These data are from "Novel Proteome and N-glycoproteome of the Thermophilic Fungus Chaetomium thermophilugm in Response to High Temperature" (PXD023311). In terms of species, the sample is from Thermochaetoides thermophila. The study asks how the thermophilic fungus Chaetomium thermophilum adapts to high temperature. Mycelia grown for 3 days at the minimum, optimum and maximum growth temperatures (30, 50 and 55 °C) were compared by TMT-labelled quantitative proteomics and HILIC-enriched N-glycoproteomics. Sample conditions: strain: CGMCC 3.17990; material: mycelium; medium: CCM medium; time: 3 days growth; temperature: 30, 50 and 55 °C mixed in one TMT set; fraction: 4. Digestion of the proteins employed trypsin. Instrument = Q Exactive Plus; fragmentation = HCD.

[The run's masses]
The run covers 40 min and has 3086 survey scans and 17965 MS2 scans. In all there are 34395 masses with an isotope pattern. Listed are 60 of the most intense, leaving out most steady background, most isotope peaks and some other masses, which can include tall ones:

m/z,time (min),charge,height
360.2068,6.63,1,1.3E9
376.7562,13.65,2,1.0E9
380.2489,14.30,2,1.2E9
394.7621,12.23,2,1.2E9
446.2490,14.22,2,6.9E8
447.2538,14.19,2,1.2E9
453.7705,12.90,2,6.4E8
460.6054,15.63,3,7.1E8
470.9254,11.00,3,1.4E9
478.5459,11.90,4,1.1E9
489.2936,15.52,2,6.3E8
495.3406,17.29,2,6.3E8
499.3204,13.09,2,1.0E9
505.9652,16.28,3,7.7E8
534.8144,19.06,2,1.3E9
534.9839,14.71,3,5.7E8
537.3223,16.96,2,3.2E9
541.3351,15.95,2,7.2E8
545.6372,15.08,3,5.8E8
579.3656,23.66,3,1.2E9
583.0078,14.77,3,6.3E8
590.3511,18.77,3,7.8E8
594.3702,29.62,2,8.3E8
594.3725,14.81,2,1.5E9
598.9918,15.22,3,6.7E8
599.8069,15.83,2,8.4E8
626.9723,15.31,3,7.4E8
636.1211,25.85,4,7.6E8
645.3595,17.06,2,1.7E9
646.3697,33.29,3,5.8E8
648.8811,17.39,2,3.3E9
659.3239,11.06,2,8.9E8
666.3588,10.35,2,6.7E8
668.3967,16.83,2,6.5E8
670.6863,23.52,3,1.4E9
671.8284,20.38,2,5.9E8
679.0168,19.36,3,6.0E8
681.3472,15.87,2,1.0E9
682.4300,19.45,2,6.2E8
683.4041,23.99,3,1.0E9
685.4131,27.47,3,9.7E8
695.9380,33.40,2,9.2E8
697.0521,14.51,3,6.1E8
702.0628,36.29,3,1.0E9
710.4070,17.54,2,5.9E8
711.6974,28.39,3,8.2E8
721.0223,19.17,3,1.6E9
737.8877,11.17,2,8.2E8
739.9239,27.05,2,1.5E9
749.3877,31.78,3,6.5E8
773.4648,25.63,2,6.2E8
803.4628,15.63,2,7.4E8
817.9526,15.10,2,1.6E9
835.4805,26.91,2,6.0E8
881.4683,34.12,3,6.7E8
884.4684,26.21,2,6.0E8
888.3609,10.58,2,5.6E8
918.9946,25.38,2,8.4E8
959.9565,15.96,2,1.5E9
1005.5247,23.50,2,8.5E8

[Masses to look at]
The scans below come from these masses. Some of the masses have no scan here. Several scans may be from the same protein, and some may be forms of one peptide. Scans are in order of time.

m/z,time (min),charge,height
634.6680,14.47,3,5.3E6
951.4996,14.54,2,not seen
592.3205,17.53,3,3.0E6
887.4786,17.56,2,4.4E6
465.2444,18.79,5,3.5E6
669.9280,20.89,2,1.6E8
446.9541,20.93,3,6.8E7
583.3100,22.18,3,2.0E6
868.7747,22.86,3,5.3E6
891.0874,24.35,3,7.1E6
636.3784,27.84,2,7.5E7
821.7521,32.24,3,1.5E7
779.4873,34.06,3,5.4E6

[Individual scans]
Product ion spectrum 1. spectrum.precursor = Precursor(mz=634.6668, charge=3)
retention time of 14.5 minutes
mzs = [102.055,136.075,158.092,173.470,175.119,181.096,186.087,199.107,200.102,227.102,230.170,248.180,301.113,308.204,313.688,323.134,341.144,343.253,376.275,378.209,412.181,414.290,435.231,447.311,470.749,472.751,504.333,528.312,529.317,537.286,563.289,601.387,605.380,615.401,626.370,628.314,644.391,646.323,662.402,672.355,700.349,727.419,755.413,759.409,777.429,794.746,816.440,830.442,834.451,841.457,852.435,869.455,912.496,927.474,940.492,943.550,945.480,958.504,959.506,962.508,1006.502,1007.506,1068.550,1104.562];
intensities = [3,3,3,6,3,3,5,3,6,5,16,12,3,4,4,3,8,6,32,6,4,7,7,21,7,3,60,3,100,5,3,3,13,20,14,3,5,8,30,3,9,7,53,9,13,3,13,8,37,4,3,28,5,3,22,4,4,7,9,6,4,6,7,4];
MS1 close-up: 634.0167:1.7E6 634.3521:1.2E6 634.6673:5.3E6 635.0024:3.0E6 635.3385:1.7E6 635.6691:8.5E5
Peaks accounted for:
376.275  y1
447.311  y2
504.333  y3
605.380  y4
662.402  y5
777.429  y6
834.451  y7
962.508  y8
343.253  b1
414.290  b2
529.317  b3
626.370  b4
755.413  b5
869.455  b6
940.492  b7
1068.550  b8
644.391  y5-H2O
816.440  y7-H2O
945.480  y8-NH3
472.751  y8-H2O^2
852.435  b6-NH3
727.419  a5
841.457  a6
912.496  a7
158.092  int. NA-CO
186.087  int. NA
199.107  int. PE-CO
200.102  int. AQ
227.102  int. PE
301.113  int. QGD
323.134  int. PEN-H2O
341.144  int. PEN
412.181  int. PENA
102.055  E immonium
230.170  tag ion
Likeliest peptide: (tmt)-LADPENAQGDGTGAK(tmt) - firm
From: C2H2-type domain-containing protein (CTHT_0031440, G0S4L6, Chaetomium thermophilum)
Likely interfering peptide: (tmt)-AEESIAQPTEPAAK(tmt), 3+, precursor 634.02. Ions: y4 615.401, b4 646.323, b5 759.409, b6 830.442, b7 958.504

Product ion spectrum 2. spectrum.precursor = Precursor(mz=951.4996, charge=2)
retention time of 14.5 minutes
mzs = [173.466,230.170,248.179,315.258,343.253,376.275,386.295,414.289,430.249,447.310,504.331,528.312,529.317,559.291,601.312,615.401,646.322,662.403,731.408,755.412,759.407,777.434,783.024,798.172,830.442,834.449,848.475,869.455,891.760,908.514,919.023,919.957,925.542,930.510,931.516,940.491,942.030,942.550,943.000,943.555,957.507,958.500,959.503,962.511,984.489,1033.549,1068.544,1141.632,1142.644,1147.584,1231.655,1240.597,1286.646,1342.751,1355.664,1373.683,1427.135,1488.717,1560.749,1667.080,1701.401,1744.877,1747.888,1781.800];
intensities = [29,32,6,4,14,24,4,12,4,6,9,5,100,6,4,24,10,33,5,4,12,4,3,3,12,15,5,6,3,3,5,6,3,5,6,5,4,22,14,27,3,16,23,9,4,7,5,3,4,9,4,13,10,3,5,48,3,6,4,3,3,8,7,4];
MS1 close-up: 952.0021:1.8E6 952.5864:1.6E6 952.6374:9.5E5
Same neutral mass as scan 1, at another charge and at about the same time. Shared peaks include scan 1's b8, y1, y2, y3, y5, y6, y7 and y8.
Peaks accounted for:
376.275  y1
447.310  y2
504.331  y3
662.403  y5
777.434  y6
834.449  y7
962.511  y8
1033.549  y9
1147.584  y10
1373.683  y12
1488.717  y13
343.253  b1
414.289  b2
529.317  b3
755.412  b5
869.455  b6
940.491  b7
1068.544  b8
1240.597  b10
1355.664  y12-H2O
315.258  a1
386.295  a2
230.170  tag ion
Likeliest peptide: (tmt)-LADPENAQGDGTGAK(tmt) - firm
From: C2H2-type domain-containing protein (CTHT_0031440, G0S4L6, Chaetomium thermophilum)

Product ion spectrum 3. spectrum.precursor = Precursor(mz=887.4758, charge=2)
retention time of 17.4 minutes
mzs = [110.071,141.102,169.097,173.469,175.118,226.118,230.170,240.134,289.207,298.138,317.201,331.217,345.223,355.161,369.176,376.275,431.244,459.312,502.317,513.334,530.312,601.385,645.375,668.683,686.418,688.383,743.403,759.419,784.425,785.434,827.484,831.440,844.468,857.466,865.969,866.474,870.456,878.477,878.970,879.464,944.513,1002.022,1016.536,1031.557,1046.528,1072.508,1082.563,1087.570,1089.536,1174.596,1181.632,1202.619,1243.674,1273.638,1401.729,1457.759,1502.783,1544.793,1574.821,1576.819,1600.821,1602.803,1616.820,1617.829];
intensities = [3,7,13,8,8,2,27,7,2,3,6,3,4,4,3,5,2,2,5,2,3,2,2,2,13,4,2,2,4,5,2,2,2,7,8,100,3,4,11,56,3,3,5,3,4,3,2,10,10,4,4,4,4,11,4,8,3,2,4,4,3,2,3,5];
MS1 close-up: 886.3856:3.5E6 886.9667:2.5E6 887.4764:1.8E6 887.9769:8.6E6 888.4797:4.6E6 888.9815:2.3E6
Peaks accounted for:
175.118  y1
743.403  y7
1087.570  y11
1174.596  y12
1457.759  y15
317.201  b1
831.440  b7
944.513  b8
1031.557  b9
289.207  a1
878.477  precursor-H2O^2
878.970  precursor-NH3^2
230.170  tag ion
Likeliest peptide: (tmt)-SPSVSGSLSPESAAIR - fair
From: C2H2-type domain-containing protein (CTHT_0031440, G0S4L6, Chaetomium thermophilum), if the peptide is right

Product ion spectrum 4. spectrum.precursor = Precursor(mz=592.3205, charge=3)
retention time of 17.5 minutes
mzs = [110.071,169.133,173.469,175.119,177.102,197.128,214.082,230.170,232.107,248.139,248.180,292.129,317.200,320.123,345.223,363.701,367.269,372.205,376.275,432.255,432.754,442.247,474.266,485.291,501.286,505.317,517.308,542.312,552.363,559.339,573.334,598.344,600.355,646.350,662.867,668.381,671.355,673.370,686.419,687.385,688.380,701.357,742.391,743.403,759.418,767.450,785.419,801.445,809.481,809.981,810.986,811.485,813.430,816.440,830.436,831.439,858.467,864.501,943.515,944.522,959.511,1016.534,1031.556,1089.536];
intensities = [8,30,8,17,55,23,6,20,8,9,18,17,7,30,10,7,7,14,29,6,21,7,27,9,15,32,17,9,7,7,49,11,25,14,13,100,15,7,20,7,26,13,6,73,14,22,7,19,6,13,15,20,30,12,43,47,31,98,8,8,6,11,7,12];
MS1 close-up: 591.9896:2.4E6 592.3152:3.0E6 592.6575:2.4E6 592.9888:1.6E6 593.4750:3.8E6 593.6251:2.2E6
Peaks accounted for:
175.119  y1
517.308  y5
646.350  y6
743.403  y7
372.205  y7^2
830.436  y8
943.515  y9
317.200  b1
501.286  b3
600.355  b4
687.385  b5
831.439  b7
944.522  b8
1031.556  b9
813.430  b7-H2O
230.170  tag ion
Likeliest peptide: (tmt)-SPSVSGSLSPESAAIR selected as M+1 - firm
From: C2H2-type domain-containing protein (CTHT_0031440, G0S4L6, Chaetomium thermophilum)

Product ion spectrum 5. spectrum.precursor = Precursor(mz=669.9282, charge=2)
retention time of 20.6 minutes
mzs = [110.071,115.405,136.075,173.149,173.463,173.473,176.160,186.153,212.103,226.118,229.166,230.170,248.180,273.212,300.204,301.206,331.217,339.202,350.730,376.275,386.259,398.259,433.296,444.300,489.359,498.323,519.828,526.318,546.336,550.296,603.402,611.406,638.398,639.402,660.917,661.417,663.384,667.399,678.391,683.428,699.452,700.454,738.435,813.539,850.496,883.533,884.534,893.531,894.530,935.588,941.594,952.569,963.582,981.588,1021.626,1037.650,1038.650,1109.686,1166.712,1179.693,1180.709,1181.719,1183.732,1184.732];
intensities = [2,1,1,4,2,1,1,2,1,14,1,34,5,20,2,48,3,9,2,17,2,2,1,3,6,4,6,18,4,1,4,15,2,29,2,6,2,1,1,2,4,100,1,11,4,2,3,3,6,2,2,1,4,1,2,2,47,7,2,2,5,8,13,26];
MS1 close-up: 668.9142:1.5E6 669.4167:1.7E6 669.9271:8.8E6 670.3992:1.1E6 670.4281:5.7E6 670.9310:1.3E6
Peaks accounted for:
376.275  y1
489.359  y2
603.402  y3
700.454  y4
350.730  y4^2
813.539  y5
941.594  y6
1038.650  y7
519.828  y7^2
301.206  b1
398.259  b2
526.318  b3
639.402  b4
850.496  b6
963.582  b7
683.428  y4-NH3
1021.626  y7-NH3
273.212  a1
498.323  a3
611.406  a4
935.588  a7
660.917  precursor-H2O^2
661.417  precursor-NH3^2
212.103  int. PN
226.118  int. PQ
339.202  int. PQI
550.296  int. PQIPN
663.384  int. PQIPNI
230.170  tag ion
Likeliest peptide: (tmt)-APQIPNIK(tmt) - firm
From: NAD(P)H-dependent D-xylose reductase-like protein (CTHT_0056950, G0SCE7, Chaetomium thermophilum)

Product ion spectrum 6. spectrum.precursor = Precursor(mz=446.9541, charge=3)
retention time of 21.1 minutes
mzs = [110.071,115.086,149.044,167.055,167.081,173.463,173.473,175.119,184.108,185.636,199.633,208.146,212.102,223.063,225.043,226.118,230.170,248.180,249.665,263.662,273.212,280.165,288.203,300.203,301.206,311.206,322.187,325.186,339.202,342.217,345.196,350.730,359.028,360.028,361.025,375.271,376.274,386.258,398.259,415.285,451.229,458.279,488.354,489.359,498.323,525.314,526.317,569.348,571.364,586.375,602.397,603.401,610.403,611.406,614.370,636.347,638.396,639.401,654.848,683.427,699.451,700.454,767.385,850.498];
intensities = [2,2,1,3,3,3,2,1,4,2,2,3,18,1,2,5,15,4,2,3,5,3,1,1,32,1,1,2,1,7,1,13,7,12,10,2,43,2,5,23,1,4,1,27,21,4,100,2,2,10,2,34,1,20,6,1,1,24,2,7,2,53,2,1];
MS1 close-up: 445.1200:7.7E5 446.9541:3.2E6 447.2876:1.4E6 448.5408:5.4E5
Same neutral mass as scan 5, in a different charge state and at about the same time. The peaks in common include that scan's b3, b4, b6, y1, y2, y3, y4 and y4^2.
Peaks accounted for:
376.274  y1
489.359  y2
603.401  y3
700.454  y4
350.730  y4^2
301.206  b1
398.259  b2
526.317  b3
639.401  b4
850.498  b6
586.375  y3-NH3
683.427  y4-NH3
342.217  y4-NH3^2
273.212  a1
498.323  a3
611.406  a4
184.108  int. PN-CO
212.102  int. PN
226.118  int. PQ
325.186  int. IPN
339.202  int. PQI
230.170  tag ion
Likeliest peptide: (tmt)-APQIPNIK(tmt) - firm
From: NAD(P)H-dependent D-xylose reductase-like protein (CTHT_0056950, G0SCE7, Chaetomium thermophilum)

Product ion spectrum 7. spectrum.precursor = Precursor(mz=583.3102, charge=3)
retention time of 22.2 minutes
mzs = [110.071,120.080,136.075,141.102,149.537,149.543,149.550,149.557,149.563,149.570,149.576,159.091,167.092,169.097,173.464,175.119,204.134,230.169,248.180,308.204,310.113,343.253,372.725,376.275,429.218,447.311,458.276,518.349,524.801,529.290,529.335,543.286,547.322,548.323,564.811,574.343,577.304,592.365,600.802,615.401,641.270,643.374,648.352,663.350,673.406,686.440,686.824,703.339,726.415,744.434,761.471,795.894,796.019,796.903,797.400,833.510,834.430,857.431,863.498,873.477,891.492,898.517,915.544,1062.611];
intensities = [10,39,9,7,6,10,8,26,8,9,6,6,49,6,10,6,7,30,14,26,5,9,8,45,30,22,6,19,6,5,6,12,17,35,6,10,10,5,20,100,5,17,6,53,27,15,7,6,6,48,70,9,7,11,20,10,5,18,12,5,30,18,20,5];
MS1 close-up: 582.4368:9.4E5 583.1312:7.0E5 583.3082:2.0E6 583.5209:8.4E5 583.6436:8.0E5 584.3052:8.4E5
Peaks accounted for:
376.275  y1
548.323  y3
663.350  y4
857.431  y5
429.218  y5^2
703.339  y9^2
343.253  b1
529.335  b2
643.374  b3
891.492  b5
543.286  b6^2
600.802  b7^2
686.824  b9^2
726.415  b4-H2O
873.477  b5-H2O
863.498  a5
577.304  precursor-H2O^3
110.071  H immonium
120.080  F immonium
159.091  W immonium
230.169  tag ion
Likeliest peptide: (tmt)-LWNTFH(cam)DGDK(tmt) - good
From: NAD(P)H-dependent D-xylose reductase-like protein (CTHT_0056950, G0SCE7, Chaetomium thermophilum)

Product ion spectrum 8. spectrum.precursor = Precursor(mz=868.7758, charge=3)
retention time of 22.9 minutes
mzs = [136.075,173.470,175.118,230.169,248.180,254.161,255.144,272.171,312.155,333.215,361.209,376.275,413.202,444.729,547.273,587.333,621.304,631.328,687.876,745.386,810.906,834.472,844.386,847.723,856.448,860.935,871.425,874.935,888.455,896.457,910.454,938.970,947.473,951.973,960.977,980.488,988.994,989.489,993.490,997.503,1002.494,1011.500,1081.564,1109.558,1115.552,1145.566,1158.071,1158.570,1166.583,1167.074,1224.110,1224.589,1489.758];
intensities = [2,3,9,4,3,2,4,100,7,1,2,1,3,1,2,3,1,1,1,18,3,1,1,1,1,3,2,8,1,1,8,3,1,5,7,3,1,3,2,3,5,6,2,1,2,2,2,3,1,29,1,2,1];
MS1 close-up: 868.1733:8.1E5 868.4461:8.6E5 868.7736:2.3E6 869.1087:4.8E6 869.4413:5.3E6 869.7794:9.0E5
Peaks accounted for:
175.118  y1
272.171  y2
856.448  y8
1115.552  y10
361.209  b1
547.273  b3
888.455  b6
444.729  b6^2
631.328  b9^2
687.876  b10^2
1489.758  b11
745.386  b11^2
810.906  b12^2
874.935  b13^2
910.454  b14^2
960.977  b15^2
1011.500  b16^2
1109.558  b18^2
1167.074  b19^2
254.161  y2-H2O
255.144  y2-NH3
871.425  b6-NH3
1081.564  b8-NH3
951.973  b15-H2O^2
1002.494  b16-H2O^2
1158.071  b19-H2O^2
1158.570  b19-NH3^2
333.215  a1
312.155  int. PVD
413.202  int. TPVD
136.075  Y immonium
230.169  tag ion
Likeliest peptide: (tmt)-MGEGQRPIYLDMQATTPVDPR - firm
From: cysteine desulfurase (CTHT_0051230, G0SDB9, Chaetomium thermophilum)

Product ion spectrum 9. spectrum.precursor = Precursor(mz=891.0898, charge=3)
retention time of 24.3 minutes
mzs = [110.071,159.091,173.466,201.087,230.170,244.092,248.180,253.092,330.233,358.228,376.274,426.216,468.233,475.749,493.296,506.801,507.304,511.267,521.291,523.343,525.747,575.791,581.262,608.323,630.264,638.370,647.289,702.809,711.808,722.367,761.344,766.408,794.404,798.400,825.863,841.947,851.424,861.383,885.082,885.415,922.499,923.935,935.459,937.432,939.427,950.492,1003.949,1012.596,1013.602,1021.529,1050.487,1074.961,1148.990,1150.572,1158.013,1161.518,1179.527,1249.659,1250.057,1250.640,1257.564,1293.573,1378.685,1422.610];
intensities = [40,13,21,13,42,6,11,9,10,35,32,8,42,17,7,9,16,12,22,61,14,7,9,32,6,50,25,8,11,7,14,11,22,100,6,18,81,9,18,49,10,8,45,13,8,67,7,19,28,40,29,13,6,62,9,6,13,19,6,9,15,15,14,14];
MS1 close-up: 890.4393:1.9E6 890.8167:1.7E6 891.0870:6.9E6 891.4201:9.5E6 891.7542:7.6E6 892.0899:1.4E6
Peaks accounted for:
376.274  y1
523.343  y2
638.370  y3
798.400  y4
935.459  y5
468.233  y5^2
1050.487  y6
525.747  y6^2
1179.527  y7
1293.573  y8
647.289  y8^2
1422.610  y9
711.808  y9^2
761.344  y10^2
825.863  y11^2
861.383  y12^2
939.427  y14^2
358.228  b1
521.291  b2
608.323  b3
794.404  b4
851.424  b5
950.492  b6
1021.529  b7
1150.572  b8
1378.685  b10
937.432  b14^2
1074.961  b16^2
1161.518  y7-H2O
581.262  y7-H2O^2
702.809  y9-H2O^2
330.233  a1
493.296  a2
766.408  a4
922.499  a6
885.082  precursor-H2O^3
885.415  precursor-NH3^3
201.087  int. AE
244.092  int. EN
253.092  int. DH
110.071  H immonium
159.091  W immonium
230.170  tag ion
Likeliest peptide: (tmt)-QYSWGVAEVENEDHC(cam)DFK(tmt) - firm
From: Putative GTP binding protein (CTHT_0061230, G0SF92, Chaetomium thermophilum)

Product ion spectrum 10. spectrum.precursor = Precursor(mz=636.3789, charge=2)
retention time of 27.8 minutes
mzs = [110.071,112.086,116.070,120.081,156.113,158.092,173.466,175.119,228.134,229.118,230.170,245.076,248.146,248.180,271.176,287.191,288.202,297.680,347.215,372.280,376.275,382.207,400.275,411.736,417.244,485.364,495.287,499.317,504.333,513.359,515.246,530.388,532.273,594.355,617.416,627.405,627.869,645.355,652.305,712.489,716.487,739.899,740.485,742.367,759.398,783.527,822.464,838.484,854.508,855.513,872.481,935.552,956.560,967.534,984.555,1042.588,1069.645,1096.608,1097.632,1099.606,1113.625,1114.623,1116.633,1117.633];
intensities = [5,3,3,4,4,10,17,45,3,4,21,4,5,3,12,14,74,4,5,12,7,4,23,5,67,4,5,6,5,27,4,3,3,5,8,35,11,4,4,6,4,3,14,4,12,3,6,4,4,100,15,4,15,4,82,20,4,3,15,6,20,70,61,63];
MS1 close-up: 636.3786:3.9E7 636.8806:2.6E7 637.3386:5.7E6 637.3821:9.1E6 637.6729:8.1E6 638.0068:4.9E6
Peaks accounted for:
175.119  y1
288.202  y2
417.244  y3
532.273  y4
645.355  y5
759.398  y6
872.481  y7
287.191  b1
400.275  b2
513.359  b3
627.405  b4
740.485  b5
855.513  b6
984.555  b7
1097.632  b8
158.092  y1-NH3
271.176  y2-NH3
515.246  y4-NH3
742.367  y6-NH3
838.484  b6-NH3
967.534  b7-NH3
372.280  a2
485.364  a3
712.489  a5
956.560  a7
1069.645  a8
627.869  precursor-NH3^2
228.134  int. IN
229.118  int. LD
245.076  int. DE
112.086  R-NH3 immonium
230.170  tag ion
Likeliest peptide: (tmt)-GLINLDELR - firm
From: cysteine desulfurase (CTHT_0051230, G0SDB9, Chaetomium thermophilum)

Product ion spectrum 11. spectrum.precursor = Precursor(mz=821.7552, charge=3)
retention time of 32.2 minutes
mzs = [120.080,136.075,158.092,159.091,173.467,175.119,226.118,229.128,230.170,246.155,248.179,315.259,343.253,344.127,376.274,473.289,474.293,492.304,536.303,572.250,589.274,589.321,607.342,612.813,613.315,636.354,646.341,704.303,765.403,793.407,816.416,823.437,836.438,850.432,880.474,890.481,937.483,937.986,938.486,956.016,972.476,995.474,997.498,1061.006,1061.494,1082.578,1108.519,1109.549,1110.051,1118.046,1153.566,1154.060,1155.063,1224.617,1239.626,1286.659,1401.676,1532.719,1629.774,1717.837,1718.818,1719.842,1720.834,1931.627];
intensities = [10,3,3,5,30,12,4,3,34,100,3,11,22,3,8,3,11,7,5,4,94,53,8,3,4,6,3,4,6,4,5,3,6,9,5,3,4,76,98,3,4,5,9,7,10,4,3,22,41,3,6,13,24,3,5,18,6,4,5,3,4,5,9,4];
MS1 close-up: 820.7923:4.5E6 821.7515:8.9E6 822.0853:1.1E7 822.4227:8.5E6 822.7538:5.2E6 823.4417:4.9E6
Peaks accounted for:
175.119  y1
246.155  y2
589.274  y5
704.303  y6
1224.617  y8
612.813  y8^2
995.474  y15^2
1061.006  y16^2
343.253  b1
474.293  b2
589.321  b3
646.341  b4
793.407  b5
850.432  b6
997.498  b7
1239.626  b9
880.474  b11^2
937.986  b12^2
1109.549  b15^2
158.092  y1-NH3
229.128  y2-NH3
572.250  y5-NH3
315.259  a1
344.127  int. DPM
473.289  int. K(tmt)D
636.354  int. YK(tmt)D
120.080  F immonium
136.075  Y immonium
230.170  tag ion
613.315  y8^2 M+1
938.486  b12^2 M+1
1110.051  b15^2 M+1
Likeliest peptide: (tmt)-IMN(deam)GFGFIEYK(tmt)DPMDAR - firm
From: Splicing factor srp2-like protein (CTHT_0043780, G0S8X5, Chaetomium thermophilum)

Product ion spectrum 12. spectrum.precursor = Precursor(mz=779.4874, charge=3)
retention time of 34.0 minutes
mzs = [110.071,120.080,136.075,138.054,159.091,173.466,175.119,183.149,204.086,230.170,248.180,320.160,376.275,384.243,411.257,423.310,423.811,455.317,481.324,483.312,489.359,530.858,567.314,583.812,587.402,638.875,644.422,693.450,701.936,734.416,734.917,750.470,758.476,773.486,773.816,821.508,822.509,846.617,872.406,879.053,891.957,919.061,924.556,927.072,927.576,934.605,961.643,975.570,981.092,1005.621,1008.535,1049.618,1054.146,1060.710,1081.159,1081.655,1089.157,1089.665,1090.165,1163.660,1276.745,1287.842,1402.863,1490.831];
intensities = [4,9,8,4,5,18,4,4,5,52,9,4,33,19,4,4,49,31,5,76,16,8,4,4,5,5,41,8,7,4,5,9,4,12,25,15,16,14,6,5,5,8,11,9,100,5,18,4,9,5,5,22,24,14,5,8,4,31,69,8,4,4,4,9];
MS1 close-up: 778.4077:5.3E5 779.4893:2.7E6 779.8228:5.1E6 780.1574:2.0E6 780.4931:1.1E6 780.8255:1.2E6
Peaks accounted for:
376.275  y1
489.359  y2
846.617  y3
423.811  y3^2
961.643  y4
481.324  y4^2
1060.710  y5
530.858  y5^2
587.402  y6^2
1287.842  y7
644.422  y7^2
1402.863  y8
701.936  y8^2
758.476  y9^2
822.509  y11^2
879.053  y12^2
927.576  y13^2
1005.621  y15^2
384.243  b2
483.312  b3
693.450  b5
750.470  b6
821.508  b7
1049.618  b9
1163.660  b10
1276.745  b11
1490.831  b13
924.556  b14^2
981.092  b15^2
919.061  y13-NH3^2
455.317  a3
773.486  precursor-H2O^3
773.816  precursor-NH3^3
567.314  int. PLGALD
230.170  tag ion
Likeliest peptide: (tmt)-PGVPLGALDNLVDK(tmt)LK(tmt) - firm
From: Uncharacterized protein (CTHT_0043090, G0SAQ2, Chaetomium thermophilum)

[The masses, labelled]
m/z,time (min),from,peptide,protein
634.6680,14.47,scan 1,(tmt)-LADPENAQGDGTGAK(tmt),C2H2-type domain-containing protein (G0S4L6)
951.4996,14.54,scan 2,(tmt)-LADPENAQGDGTGAK(tmt),C2H2-type domain-containing protein (G0S4L6)
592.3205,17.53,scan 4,(tmt)-SPSVSGSLSPESAAIR selected as M+1,C2H2-type domain-containing protein (G0S4L6)
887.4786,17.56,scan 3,(tmt)-SPSVSGSLSPESAAIR (uncertain),"C2H2-type domain-containing protein (G0S4L6), if the peptide is right"
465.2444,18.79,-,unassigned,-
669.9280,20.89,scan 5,(tmt)-APQIPNIK(tmt),NAD(P)H-dependent D-xylose reductase-like protein (G0SCE7)
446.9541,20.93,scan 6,(tmt)-APQIPNIK(tmt),NAD(P)H-dependent D-xylose reductase-like protein (G0SCE7)
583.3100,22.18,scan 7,(tmt)-LWNTFH(cam)DGDK(tmt),NAD(P)H-dependent D-xylose reductase-like protein (G0SCE7)
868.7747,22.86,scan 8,(tmt)-MGEGQRPIYLDMQATTPVDPR,cysteine desulfurase (G0SDB9)
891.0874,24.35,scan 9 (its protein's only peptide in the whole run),(tmt)-QYSWGVAEVENEDHC(cam)DFK(tmt),Putative GTP binding protein (G0SF92) (rests on one peptide)
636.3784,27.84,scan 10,(tmt)-GLINLDELR,cysteine desulfurase (G0SDB9)
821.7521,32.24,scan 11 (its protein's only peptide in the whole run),(tmt)-IMN(deam)GFGFIEYK(tmt)DPMDAR,Splicing factor srp2-like protein (G0S8X5) (rests on one peptide)
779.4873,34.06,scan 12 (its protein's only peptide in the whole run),(tmt)-PGVPLGALDNLVDK(tmt)LK(tmt),Uncharacterized protein (G0SAQ2) (rests on one peptide)

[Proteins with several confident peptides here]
- Scans 1, 2 and 4: 2 peptides of C2H2-type domain-containing protein (CTHT_0031440, G0S4L6, Chaetomium thermophilum). These scans cover residues 629-644 and 661-675 of its 918 residues. Scan 3 may belong here too.
- Scans 5, 6 and 7: 2 peptides of NAD(P)H-dependent D-xylose reductase-like protein (CTHT_0056950, G0SCE7, Chaetomium thermophilum). These scans cover residues 2-9 and 82-91 of its 325 residues.
- Scans 8 and 10: 2 peptides of cysteine desulfurase (CTHT_0051230, G0SDB9, Chaetomium thermophilum). These scans cover residues 117-137 and 249-257 of its 523 residues.